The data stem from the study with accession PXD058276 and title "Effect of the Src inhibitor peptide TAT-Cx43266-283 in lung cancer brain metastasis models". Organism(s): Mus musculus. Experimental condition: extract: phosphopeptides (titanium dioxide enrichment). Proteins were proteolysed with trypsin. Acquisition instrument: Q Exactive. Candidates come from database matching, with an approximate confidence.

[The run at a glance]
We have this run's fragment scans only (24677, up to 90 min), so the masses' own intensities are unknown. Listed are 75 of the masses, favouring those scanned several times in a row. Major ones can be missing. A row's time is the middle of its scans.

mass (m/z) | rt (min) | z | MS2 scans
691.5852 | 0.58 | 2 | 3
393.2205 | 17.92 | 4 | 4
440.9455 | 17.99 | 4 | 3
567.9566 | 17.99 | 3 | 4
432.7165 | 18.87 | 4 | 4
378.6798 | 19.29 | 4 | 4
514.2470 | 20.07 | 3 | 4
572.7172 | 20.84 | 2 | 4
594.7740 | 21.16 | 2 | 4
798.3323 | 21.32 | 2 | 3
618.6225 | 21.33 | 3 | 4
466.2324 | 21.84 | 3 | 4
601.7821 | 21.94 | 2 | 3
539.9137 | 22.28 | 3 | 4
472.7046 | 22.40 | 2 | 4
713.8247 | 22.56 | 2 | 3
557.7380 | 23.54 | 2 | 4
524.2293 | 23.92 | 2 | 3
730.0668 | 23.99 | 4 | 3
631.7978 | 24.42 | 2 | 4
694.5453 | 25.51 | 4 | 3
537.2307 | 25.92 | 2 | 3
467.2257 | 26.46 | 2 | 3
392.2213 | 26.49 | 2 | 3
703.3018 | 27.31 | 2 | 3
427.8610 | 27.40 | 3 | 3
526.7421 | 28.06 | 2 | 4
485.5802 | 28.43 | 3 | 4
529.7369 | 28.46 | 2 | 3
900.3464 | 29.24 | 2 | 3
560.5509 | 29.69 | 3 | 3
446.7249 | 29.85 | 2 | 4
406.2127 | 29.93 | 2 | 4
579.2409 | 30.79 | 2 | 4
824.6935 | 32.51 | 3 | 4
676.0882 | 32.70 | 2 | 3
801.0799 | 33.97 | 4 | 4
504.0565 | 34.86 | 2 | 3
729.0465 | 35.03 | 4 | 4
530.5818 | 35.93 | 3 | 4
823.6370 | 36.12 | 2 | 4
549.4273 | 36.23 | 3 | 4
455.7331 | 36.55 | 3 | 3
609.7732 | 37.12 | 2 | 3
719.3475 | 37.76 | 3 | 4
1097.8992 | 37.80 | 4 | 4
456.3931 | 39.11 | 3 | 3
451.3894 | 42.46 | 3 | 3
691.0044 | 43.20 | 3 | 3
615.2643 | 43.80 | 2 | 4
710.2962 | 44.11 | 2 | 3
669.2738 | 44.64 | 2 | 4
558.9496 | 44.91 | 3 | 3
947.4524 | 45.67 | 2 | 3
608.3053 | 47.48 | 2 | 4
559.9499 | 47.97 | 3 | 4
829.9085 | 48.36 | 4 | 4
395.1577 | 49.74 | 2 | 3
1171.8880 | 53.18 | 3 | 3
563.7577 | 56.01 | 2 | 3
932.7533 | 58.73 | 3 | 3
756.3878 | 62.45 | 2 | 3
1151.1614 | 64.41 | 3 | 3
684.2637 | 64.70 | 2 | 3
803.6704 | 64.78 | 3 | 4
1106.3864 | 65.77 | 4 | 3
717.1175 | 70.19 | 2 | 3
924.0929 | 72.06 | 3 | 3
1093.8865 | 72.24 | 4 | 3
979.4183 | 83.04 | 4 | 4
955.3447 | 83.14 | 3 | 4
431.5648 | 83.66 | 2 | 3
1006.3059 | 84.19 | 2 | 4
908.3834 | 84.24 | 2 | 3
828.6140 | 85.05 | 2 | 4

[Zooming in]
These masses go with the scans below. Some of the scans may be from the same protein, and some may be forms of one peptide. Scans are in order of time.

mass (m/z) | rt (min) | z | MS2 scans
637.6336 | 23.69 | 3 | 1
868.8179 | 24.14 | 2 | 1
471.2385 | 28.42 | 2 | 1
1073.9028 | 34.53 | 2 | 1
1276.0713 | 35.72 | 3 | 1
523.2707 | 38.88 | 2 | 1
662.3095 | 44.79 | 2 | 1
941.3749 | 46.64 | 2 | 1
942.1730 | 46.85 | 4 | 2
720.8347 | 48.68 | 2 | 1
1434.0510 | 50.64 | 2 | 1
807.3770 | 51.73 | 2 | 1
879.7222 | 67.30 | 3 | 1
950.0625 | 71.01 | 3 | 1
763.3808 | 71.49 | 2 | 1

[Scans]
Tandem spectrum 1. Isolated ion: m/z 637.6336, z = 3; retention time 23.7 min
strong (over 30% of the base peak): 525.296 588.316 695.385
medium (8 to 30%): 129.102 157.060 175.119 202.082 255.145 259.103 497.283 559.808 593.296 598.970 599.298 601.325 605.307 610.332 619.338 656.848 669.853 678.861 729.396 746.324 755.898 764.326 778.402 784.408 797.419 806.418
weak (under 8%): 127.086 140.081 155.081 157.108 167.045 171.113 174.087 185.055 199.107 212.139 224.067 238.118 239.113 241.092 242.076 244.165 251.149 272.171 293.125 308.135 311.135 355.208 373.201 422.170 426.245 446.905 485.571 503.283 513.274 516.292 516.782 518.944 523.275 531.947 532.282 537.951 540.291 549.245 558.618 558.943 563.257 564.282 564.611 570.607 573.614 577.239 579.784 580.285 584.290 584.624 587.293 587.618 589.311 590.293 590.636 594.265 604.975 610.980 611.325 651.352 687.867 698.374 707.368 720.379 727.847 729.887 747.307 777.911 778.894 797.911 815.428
Best hit: SNGPTHTS(ph)PTRPTPQPR (almost certain, 98%)
Source protein: Palmdelphin (Palmd, Q9JHU2)
Matched peaks: 525.296 -> y9++; 695.385 -> y6+; 610.332 -> y11-H3PO4++; 202.082 -> b2+; 255.145 -> y2-NH3+; 559.808 -> y10-H3PO4++; 678.861 -> y12-H3PO4++; 605.307 -> p-H3PO4+++ M+1; 497.283 -> y4+; 764.326 -> b8-H3PO4+; 806.418 -> y15-H3PO4++; 175.119 -> y1+; 259.103 -> b3+; 604.975 -> p-H3PO4+++; 185.055 -> b2-NH3+; 777.911 -> y14-H3PO4++; 570.607 -> y15+++; 516.292 -> y9-H2O++; 272.171 -> y2+; 127.086 -> GP-CO internal; 242.076 -> b3-NH3+; 199.107 -> PT internal; 516.782 -> y9-NH3++; 727.847 -> y12++; 355.208 -> PTR internal; 426.245 -> y7++; 155.081 -> GP internal; 171.113 -> PT-CO internal; 239.113 -> TH internal; 241.092 -> b3-H2O+; 577.239 -> b6-NH3+; 594.265 -> b6+; 174.087 -> a2+; 157.108 -> y1-H2O+

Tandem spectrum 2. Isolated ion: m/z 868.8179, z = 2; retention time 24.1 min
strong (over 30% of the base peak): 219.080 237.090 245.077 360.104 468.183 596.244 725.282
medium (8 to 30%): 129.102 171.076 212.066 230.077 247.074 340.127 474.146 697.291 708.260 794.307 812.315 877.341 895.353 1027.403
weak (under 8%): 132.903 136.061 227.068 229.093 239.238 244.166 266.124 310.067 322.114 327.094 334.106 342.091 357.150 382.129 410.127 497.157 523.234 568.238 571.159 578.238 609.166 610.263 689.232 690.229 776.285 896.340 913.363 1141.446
Best hit: DSHQQESTNNDEDMS (almost certain, 99%)
Source protein: Proenkephalin-A (Penk, P22005)
Matched peaks: 725.282 -> b6+; 596.244 -> b5+; 219.080 -> y2-H2O+; 468.183 -> b4+; 237.090 -> y2+; 360.104 -> DED internal; 245.077 -> DE internal; 812.315 -> b7+; 247.074 -> DM internal; 230.077 -> ND internal; 895.353 -> b8-H2O+; 1027.403 -> b9+; 794.307 -> b7-H2O+; 474.146 -> NDED internal; 340.127 -> b3+; 708.260 -> b6-NH3+; 697.291 -> a6+; 229.093 -> NN internal; 342.091 -> DED-H2O internal; 322.114 -> b3-H2O+; 1141.446 -> b10+; 913.363 -> b8+; 896.340 -> b8-NH3+; 227.068 -> DE-H2O internal; 266.124 -> HQ internal; 334.106 -> y3-H2O+

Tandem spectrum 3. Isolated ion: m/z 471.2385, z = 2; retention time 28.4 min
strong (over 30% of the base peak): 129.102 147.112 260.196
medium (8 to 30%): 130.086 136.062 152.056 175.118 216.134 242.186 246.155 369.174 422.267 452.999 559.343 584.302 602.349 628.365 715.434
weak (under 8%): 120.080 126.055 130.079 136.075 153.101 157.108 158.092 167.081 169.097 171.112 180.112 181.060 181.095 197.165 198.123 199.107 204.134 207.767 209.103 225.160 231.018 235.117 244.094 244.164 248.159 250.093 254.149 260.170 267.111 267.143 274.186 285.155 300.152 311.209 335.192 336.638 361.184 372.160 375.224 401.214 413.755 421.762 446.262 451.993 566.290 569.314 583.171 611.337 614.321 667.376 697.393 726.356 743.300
Best hit: SKS(ph)LADIK (almost certain, 98%)
Source protein: Calmodulin-regulated spectrin-associated protein 2 (Camsap2, Q8C1B1)
Matched peaks: 129.102 -> y1-H2O+; 260.196 -> y2+; 147.112 -> y1+; 628.365 -> y6-H3PO4+; 130.086 -> y1-NH3+; 584.302 -> b6-H3PO4+; 216.134 -> b2+; 242.186 -> y2-H2O+; 559.343 -> y5+; 285.155 -> b3-H3PO4+; 198.123 -> b2-H2O+; 199.107 -> b2-NH3+; 697.393 -> b7-H3PO4+; 375.224 -> y3+; 446.262 -> y4+; 300.152 -> LAD internal

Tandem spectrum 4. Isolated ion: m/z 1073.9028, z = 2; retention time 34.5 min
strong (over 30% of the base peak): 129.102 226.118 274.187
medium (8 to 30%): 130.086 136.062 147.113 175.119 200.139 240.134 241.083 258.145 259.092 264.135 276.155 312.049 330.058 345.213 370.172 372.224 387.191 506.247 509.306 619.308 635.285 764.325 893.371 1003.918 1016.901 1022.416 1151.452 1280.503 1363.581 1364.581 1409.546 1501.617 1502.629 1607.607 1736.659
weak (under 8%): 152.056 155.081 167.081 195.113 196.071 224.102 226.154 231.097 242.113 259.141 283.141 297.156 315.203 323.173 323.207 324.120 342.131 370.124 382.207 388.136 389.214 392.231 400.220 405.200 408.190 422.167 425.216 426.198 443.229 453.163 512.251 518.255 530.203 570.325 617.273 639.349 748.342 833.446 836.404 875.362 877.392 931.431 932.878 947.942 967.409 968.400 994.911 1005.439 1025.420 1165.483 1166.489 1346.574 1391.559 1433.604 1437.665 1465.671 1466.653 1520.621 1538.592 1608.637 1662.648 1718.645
Best hit: SGPQC(cam)SS(ph)PTC(cam)QEETEDVR (more likely than not, 65%) or SGPQC(cam)S(ph)SPTC(cam)QEETEDVR (less likely, 25%)
These differ only in where the modification sits.
Source protein: Palmdelphin (Palmd, Q9JHU2)
Matched peaks (best match): 274.187 -> y2+; 1364.581 -> y11+ M+1; 1363.581 -> y11+; 175.119 -> y1+; 619.308 -> y5+; 370.172 -> b4+; 1166.489 -> y9+ M+1; 748.342 -> y6+; 1165.483 -> y9+; 224.102 -> b3-H2O+; 389.214 -> y3+; 530.203 -> b5+; 518.255 -> y4+; 877.392 -> y7+; 1005.439 -> y8+; 242.113 -> b3+

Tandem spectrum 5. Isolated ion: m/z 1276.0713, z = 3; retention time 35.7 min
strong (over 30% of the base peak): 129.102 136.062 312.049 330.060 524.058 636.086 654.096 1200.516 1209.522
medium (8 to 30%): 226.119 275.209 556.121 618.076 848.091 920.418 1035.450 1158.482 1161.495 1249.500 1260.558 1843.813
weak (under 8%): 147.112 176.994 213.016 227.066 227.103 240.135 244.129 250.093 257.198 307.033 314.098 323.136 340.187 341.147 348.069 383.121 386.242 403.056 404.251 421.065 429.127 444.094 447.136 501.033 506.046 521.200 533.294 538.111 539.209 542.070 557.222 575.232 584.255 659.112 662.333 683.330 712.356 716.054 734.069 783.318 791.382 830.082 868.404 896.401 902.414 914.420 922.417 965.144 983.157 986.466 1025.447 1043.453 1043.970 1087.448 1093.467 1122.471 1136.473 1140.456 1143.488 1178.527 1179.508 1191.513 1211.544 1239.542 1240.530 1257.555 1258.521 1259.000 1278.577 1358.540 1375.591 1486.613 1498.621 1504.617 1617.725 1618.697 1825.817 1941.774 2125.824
Best hit: no peptide assigned

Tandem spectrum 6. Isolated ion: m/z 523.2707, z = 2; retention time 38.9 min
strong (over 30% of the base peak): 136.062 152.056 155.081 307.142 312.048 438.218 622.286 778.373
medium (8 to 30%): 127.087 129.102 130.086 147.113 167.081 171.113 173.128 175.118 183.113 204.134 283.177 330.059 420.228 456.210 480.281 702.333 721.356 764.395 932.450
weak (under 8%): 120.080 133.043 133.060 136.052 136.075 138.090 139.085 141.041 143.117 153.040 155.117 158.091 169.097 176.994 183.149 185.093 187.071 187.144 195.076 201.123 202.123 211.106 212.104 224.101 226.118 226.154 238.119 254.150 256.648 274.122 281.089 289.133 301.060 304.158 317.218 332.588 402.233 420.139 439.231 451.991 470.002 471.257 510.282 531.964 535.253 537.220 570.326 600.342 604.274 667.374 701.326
Best hit: LGPGVSDIC(cam)K (almost certain, 99%)
Source protein: Prosaposin (Psap, Q61207)
Matched peaks: 778.373 -> y7+; 622.286 -> y5+; 307.142 -> y2+; 438.218 -> y8++; 129.102 -> y1-H2O+; 147.113 -> y1+; 420.228 -> y3+; 721.356 -> y6+; 932.450 -> y9+; 130.086 -> y1-NH3+; 456.210 -> PGVSD internal; 171.113 -> b2+; 133.043 -> C(cam) immonium; 212.104 -> GPG internal; 254.150 -> PGV internal; 535.253 -> y4+; 289.133 -> y2-H2O+; 143.117 -> a2+; 604.274 -> y5-H2O+

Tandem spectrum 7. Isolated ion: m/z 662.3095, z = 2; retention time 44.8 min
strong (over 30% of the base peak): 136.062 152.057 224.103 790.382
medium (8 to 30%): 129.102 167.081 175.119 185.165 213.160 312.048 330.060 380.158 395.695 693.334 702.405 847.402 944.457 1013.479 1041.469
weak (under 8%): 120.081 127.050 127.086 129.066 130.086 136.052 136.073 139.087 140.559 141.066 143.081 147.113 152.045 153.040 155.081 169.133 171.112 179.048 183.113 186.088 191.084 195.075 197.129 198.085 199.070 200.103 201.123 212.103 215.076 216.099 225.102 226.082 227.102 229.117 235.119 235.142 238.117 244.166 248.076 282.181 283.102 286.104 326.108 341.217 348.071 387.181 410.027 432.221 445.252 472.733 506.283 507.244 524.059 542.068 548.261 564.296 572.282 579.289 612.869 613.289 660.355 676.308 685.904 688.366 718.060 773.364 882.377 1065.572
Best hit: VIS(ph)PGPNFQER (almost certain, 99%)
Source protein: Palmdelphin (Palmd, Q9JHU2)
Matched peaks: 790.382 -> y6+; 847.402 -> y7+; 944.457 -> y8+; 175.119 -> y1+; 185.165 -> a2+; 395.695 -> y6++; 1013.479 -> y9-H3PO4+; 213.160 -> b2+; 693.334 -> y5+; 380.158 -> b3+; 282.181 -> b3-H3PO4+; 579.289 -> y4+; 120.081 -> F immonium; 507.244 -> y9-H3PO4++; 432.221 -> y3+; 472.733 -> y8++; 387.181 -> y6-NH3++; 773.364 -> y6-NH3+; 676.308 -> y5-NH3+

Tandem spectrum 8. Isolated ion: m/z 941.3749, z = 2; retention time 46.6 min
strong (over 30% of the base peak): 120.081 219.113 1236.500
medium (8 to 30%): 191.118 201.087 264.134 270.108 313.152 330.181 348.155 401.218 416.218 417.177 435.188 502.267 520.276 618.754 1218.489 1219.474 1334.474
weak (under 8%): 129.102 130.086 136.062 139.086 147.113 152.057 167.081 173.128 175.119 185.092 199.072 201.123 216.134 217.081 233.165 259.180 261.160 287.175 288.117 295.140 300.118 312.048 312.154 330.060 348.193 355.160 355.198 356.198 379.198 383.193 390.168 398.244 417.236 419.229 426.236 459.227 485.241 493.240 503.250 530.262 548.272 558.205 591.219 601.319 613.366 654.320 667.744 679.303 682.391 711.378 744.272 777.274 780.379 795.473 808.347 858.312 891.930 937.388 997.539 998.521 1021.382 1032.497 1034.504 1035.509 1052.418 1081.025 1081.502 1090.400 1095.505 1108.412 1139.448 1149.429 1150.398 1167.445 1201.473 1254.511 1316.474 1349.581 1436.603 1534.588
Best hit: FAESLPSDEEGENYS(ph)K (almost certain, 99%)
Source protein: Proenkephalin-A (Penk, P22005)
Matched peaks: 1236.500 -> y11-H3PO4+; 219.113 -> b2+; 120.081 -> F immonium; 1334.474 -> y11+; 191.118 -> a2+; 417.177 -> b4-H2O+; 618.754 -> y11-H3PO4++; 520.276 -> a5+; 348.155 -> b3+; 435.188 -> b4+; 270.108 -> AES-H2O internal; 201.087 -> AE internal; 288.117 -> AES internal; 679.303 -> y6-H3PO4+; 199.072 -> ES-H2O internal; 129.102 -> y1-H2O+; 530.262 -> b5-H2O+; 167.081 -> PS-H2O internal; 937.388 -> y8-H3PO4+; 1436.603 -> y13-H3PO4+; 493.240 -> y4-H3PO4+; 1139.448 -> y10-H3PO4+; 147.113 -> y1+; 808.347 -> y7-H3PO4+; 217.081 -> ES internal; 379.198 -> y3-H3PO4+; 777.274 -> y6+; 548.272 -> b5+; 558.205 -> PSDEE internal; 1052.418 -> y9-H3PO4+; 201.123 -> SL internal; 591.219 -> y4+; 1349.581 -> y12-H3PO4+; 216.134 -> y2-H3PO4+; 130.086 -> y1-NH3+; 173.128 -> SL-CO internal; 185.092 -> PS internal; 667.744 -> y11++; 1316.474 -> y11-H2O+; 300.118 -> PSD internal; 1534.588 -> y13+; 1150.398 -> y9+

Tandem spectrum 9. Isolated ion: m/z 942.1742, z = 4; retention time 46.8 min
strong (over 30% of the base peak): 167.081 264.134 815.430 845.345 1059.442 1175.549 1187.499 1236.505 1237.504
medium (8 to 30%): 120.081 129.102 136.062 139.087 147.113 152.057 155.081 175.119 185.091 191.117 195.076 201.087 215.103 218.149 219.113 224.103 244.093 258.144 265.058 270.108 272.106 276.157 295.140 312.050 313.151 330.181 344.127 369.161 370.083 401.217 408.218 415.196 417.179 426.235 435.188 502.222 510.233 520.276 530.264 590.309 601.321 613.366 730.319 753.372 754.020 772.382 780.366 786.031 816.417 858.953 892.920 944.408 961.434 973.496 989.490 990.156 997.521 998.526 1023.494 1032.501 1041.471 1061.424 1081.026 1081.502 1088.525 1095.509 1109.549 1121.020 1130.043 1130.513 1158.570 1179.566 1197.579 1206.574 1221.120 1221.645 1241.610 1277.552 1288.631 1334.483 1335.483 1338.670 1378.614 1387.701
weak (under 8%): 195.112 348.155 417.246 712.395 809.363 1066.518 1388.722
Best hit: REESPMDVDQPS(ph)PSAQDTQSIVISDGTPQGEKEK (highly likely, 85%) or REESPMDVDQPSPS(ph)AQDTQSIVISDGTPQGEKEK (less likely, 5%)
These differ only in where the modification sits.
Source protein: E3 ubiquitin-protein ligase HUWE1 (Huwe1, Q7TMY8)
Matched peaks (best match): 845.345 -> b7+; 1187.499 -> b10+; 1059.442 -> b9+; 1175.549 -> y11+; 815.430 -> y7+; 129.102 -> y1-H2O+; 1288.631 -> y12+; 147.113 -> y1+; 973.496 -> y9+; 944.408 -> b8+; 502.222 -> b4+; 730.319 -> b6+; 1387.701 -> y13+; 1088.525 -> y10+; 258.144 -> y2-H2O+; 1109.549 -> y21++; 415.196 -> b3+; 590.309 -> y5+; 408.218 -> y7++; 344.127 -> PMD internal; 772.382 -> y22+++; 276.157 -> y2+

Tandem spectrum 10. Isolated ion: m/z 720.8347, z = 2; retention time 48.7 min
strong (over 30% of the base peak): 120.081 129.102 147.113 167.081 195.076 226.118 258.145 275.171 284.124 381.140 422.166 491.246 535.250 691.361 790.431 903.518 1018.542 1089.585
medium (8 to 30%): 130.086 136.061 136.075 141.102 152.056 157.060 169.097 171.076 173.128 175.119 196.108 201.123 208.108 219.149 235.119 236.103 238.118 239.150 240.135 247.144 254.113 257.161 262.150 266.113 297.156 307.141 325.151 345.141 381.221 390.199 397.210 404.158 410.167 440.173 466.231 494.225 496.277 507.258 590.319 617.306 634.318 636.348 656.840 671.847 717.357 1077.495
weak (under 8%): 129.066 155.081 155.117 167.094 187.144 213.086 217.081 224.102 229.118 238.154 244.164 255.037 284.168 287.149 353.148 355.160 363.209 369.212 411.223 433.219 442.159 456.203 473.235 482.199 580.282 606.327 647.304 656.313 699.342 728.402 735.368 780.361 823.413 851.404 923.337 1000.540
Best hit: SS(ph)PADLVTVTDQK (highly likely, 90%) or S(ph)SPADLVTVTDQK (less likely, 10%)
These differ only in where the modification sits.
Source protein: Inositol monophosphatase 1 (Impa1, O55023)
Matched peaks (best match): 691.361 -> y6+; 790.431 -> y7+; 491.246 -> y4+; 258.145 -> y2-NH3+; 129.102 -> y1-H2O+; 275.171 -> y2+; 1018.542 -> y9+; 903.518 -> y8+; 1089.585 -> y10+; 147.113 -> y1+; 284.124 -> PAD internal; 257.161 -> y2-H2O+; 130.086 -> y1-NH3+; 590.319 -> y5+; 440.173 -> b5-H3PO4+; 390.199 -> y3+; 397.210 -> PADL internal; 671.847 -> p-H3PO4++; 254.113 -> b3-H3PO4+; 157.060 -> b2-H3PO4+; 325.151 -> b4-H3PO4+; 345.141 -> TDQ internal; 496.277 -> PADLV internal; 255.037 -> b2+; 473.235 -> y4-H2O+; 1000.540 -> y9-H2O+

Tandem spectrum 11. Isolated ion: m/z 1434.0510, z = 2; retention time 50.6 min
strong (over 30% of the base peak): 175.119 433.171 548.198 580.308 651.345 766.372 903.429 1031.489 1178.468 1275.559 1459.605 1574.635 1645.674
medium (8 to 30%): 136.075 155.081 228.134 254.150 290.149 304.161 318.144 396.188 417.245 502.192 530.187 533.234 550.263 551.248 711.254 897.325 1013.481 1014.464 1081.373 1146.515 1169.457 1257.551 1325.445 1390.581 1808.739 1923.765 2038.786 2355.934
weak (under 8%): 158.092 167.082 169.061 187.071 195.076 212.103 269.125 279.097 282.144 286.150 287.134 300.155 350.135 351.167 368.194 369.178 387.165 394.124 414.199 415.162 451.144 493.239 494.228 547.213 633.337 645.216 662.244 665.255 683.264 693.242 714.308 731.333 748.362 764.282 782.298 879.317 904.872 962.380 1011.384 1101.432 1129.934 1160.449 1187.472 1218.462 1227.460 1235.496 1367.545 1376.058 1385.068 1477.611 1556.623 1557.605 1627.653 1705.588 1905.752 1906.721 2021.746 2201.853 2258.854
Best hit: EGINPGYDDYADS(ph)DEDQHDAYLER (almost certain, 99%)
Source protein: FACT complex subunit SSRP1 (Ssrp1, Q08943)
Matched peaks: 651.345 -> y5+; 433.171 -> PGYD internal; 1031.489 -> y8+; 548.198 -> PGYDD internal; 1178.468 -> b11-NH3+; 1574.635 -> y13-H3PO4+; 766.372 -> y6+; 175.119 -> y1+; 903.429 -> y7+; 580.308 -> y4+; 1645.674 -> y14-H3PO4+; 1275.559 -> y10+; 1459.605 -> y12-H3PO4+; 1808.739 -> y15-H3PO4+; 417.245 -> y3+; 1146.515 -> y9+; 1014.464 -> y8-NH3+; 136.075 -> Y immonium; 1923.765 -> y16-H3PO4+; 304.161 -> y2+; 396.188 -> b4-H2O+; 1257.551 -> y10-H2O+; 155.081 -> PG internal; 2038.786 -> y17-H3PO4+; 550.263 -> b6-H2O+; 1013.481 -> y8-H2O+; 1390.581 -> y11+; 551.248 -> b6-NH3+; 318.144 -> PGY internal; 228.134 -> IN internal; 2355.934 -> y20-H3PO4+; 187.071 -> b2+; 731.333 -> b7+; 1101.432 -> y18-H3PO4++; 714.308 -> b7-NH3+; 282.144 -> b3-H2O+; 269.125 -> NPG internal; 904.872 -> y15-H3PO4++; 394.124 -> YDD internal; 962.380 -> y16-H3PO4++; 1227.460 -> y20++; 493.239 -> b5-H2O+; 2201.853 -> y18-H3PO4+; 1129.934 -> y19-H3PO4++; 212.103 -> NP internal; 169.061 -> b2-H2O+; 2258.854 -> y19-H3PO4+; 1906.721 -> y15+; 300.155 -> b3+; 350.135 -> DYA internal; 2021.746 -> y16+; 287.134 -> y2-NH3+; 1385.068 -> p-H3PO4++; 748.362 -> y6-H2O+; 158.092 -> y1-NH3+; 414.199 -> b4+; 286.150 -> y2-H2O+; 633.337 -> y5-H2O+; 1235.496 -> y21-H3PO4++; 494.228 -> b5-NH3+; 279.097 -> YD internal; 451.144 -> GYDD internal

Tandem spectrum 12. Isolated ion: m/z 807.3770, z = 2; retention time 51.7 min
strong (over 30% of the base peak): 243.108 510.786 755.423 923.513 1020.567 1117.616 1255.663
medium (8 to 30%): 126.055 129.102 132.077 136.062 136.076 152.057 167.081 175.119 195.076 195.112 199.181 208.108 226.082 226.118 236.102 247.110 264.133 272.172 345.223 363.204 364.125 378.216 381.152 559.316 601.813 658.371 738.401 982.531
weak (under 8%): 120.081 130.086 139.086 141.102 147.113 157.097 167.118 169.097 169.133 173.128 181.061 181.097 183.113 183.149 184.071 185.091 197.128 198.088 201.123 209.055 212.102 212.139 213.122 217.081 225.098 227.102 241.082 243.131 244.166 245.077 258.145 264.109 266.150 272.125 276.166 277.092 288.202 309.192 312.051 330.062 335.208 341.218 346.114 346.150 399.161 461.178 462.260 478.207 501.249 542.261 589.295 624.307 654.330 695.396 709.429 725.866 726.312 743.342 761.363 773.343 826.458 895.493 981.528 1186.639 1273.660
Best hit: NQSS(ph)PPPAPPLC(cam)LR (more likely than not, 70%) or NQS(ph)SPPPAPPLC(cam)LR (less likely, 30%)
These differ only in where the modification sits.
Source protein: WD repeat-containing protein 62 (Wdr62, Q3U3T8)
Matched peaks (best match): 755.423 -> y6+; 1020.567 -> y9+; 923.513 -> y8+; 1117.616 -> y10+; 243.108 -> b2+; 510.786 -> y9++; 175.119 -> y1+; 226.082 -> b2-NH3+; 195.112 -> PP internal; 559.316 -> y10++; 363.204 -> PPPA internal; 658.371 -> y5+; 738.401 -> y6-NH3+; 826.458 -> y7+; 1186.639 -> y11-H3PO4+; 266.150 -> PPA internal; 167.118 -> PP-CO internal; 288.202 -> y2+; 1273.660 -> y12-H3PO4+; 399.161 -> b4-H3PO4+; 761.363 -> b8-H3PO4+; 169.097 -> PA internal; 225.098 -> b2-H2O+; 462.260 -> y8++; 141.102 -> PA-CO internal

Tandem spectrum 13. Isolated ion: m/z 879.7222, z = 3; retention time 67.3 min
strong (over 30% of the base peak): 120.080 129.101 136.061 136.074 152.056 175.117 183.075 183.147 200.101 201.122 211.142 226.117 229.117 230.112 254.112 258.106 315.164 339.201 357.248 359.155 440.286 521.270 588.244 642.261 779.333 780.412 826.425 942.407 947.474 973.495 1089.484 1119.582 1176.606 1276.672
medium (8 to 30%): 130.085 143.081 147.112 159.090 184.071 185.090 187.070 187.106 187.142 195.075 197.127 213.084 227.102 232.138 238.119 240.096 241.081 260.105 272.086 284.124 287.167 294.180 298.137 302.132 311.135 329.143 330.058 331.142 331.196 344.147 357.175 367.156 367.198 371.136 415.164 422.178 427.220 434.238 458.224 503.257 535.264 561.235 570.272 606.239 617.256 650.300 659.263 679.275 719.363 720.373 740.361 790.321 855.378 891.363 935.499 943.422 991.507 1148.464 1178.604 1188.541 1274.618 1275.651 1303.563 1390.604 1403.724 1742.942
Best hit: AQMQEAMTQEVSDVFSDTTT(ph)PIK (highly likely, 95%)
Source protein: Vinculin (Vcl, Q64727)
Matched peaks: 1089.484 -> y9+; 200.101 -> b2+; 357.248 -> y3+; 120.080 -> F immonium; 942.407 -> y8+; 440.286 -> y4-H3PO4+; 359.155 -> TQE internal; 129.101 -> y1-H2O+; 588.244 -> b5+; 642.261 -> b6-NH3+; 183.075 -> b2-NH3+; 1390.604 -> y12+; 147.112 -> y1+; 329.143 -> QEA internal; 302.132 -> VSD internal; 331.142 -> b3+; 790.321 -> b7+; 855.378 -> y7+; 740.361 -> y6+; 130.085 -> y1-NH3+; 1148.464 -> b10+; 1188.541 -> y10+; 284.124 -> VSD-H2O internal; 311.135 -> QEA-H2O internal; 458.224 -> TQEV internal; 991.507 -> y9-H3PO4+; 891.363 -> b8+; 357.175 -> QEV internal; 1303.563 -> y11+

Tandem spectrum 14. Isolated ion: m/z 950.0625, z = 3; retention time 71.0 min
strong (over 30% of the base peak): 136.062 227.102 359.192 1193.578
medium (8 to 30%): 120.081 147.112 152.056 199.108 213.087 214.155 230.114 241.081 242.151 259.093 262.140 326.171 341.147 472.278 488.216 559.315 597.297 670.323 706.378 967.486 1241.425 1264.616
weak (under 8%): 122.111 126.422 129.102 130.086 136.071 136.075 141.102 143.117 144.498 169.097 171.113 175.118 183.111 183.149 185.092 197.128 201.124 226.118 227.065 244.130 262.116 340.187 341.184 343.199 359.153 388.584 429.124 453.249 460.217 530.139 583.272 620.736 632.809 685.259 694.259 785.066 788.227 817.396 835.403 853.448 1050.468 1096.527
Best hit: QITQEDDDS(ph)DEEVAPENFFSLPDK (almost certain, 99%)
Source protein: Papillary Renal Cell carcinoma (Translocation-associated) (Prcc, Q9EQC8)
Matched peaks: 359.192 -> y3+; 1193.578 -> y10+; 227.102 -> PE internal; 341.147 -> PEN internal; 597.297 -> y10++; 214.155 -> a2+; 967.486 -> y8+; 326.171 -> b3-NH3+; 262.140 -> y2+; 199.108 -> PE-CO internal; 1264.616 -> y11+; 241.081 -> EE-H2O internal; 259.093 -> EE internal; 706.378 -> y6+; 488.216 -> PENF internal; 213.087 -> PD internal; 230.114 -> TQ internal; 147.112 -> y1+; 120.081 -> F immonium; 472.278 -> y4+; 242.151 -> b2+; 559.315 -> y5+; 130.086 -> y1-NH3+; 169.097 -> AP internal; 1096.527 -> y9+; 129.102 -> y1-H2O+; 341.184 -> y3-H2O+; 183.111 -> SL-H2O internal; 343.199 -> b3+; 171.113 -> VA internal; 853.448 -> y7+; 583.272 -> b5-NH3+; 632.809 -> y11++; 244.130 -> y2-H2O+; 143.117 -> VA-CO internal; 201.124 -> SL internal; 185.092 -> PD-CO internal; 453.249 -> b4-H2O+; 141.102 -> AP-CO internal

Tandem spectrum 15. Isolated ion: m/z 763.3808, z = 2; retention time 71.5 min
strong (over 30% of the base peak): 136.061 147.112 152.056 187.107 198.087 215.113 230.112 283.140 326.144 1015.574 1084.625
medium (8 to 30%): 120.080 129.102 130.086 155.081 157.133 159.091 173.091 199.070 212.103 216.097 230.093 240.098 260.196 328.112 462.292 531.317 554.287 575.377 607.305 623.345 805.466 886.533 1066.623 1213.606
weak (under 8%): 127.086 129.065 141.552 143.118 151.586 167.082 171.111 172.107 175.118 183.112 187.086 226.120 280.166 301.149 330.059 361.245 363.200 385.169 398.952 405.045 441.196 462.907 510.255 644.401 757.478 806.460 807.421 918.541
Best hit: NS(ph)TKEEILAALEK (more likely than not, 80%) or NST(ph)KEEILAALEK (less likely, 15%)
These differ only in where the modification sits.
Source protein: Prosaposin (Psap, Q61207)
Matched peaks (best match): 1015.574 -> y9+; 147.112 -> y1+; 129.102 -> y1-H2O+; 130.086 -> y1-NH3+; 531.317 -> y5+; 886.533 -> y8+; 757.478 -> y7+; 644.401 -> y6+

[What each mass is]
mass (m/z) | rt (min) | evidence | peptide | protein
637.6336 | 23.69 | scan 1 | SNGPTHTS(ph)PTRPTPQPR | Palmd
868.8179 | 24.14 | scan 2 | DSHQQESTNNDEDMS | Penk
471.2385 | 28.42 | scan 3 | SKS(ph)LADIK | Camsap2
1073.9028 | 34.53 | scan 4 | SGPQC(cam)SS(ph)PTC(cam)QEETEDVR (site uncertain) | Palmd
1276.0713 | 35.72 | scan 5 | unknown | -
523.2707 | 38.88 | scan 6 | LGPGVSDIC(cam)K | Psap
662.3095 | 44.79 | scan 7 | VIS(ph)PGPNFQER | Palmd
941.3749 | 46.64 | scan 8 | FAESLPSDEEGENYS(ph)K | Penk
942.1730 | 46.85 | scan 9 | REESPMDVDQPS(ph)PSAQDTQSIVISDGTPQGEKEK (site uncertain) | Huwe1
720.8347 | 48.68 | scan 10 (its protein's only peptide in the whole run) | SS(ph)PADLVTVTDQK (site uncertain) | Impa1 (rests on one peptide)
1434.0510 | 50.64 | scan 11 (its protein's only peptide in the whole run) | EGINPGYDDYADS(ph)DEDQHDAYLER | Ssrp1 (rests on one peptide)
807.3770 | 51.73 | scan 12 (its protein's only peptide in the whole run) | NQSS(ph)PPPAPPLC(cam)LR (site uncertain) | Wdr62 (rests on one peptide)
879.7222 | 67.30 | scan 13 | AQMQEAMTQEVSDVFSDTTT(ph)PIK | Vcl
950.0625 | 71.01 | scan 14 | QITQEDDDS(ph)DEEVAPENFFSLPDK | Prcc
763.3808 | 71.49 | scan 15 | NS(ph)TKEEILAALEK (site uncertain) | Psap

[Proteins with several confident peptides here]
- Scans 1, 4 and 7: 3 peptides of Palmdelphin (Palmd, Q9JHU2). These scans cover residues 276-286, 314-330 and 379-396 of its 551 residues.
- Scans 2 and 8: 2 peptides of Proenkephalin-A (Penk, P22005). These scans cover residues 170-184 and 238-253 of its 268 residues.
- Scans 6 and 15: 2 peptides of Prosaposin (Psap, Q61207). These scans cover residues 232-241 and 459-471 of its 557 residues.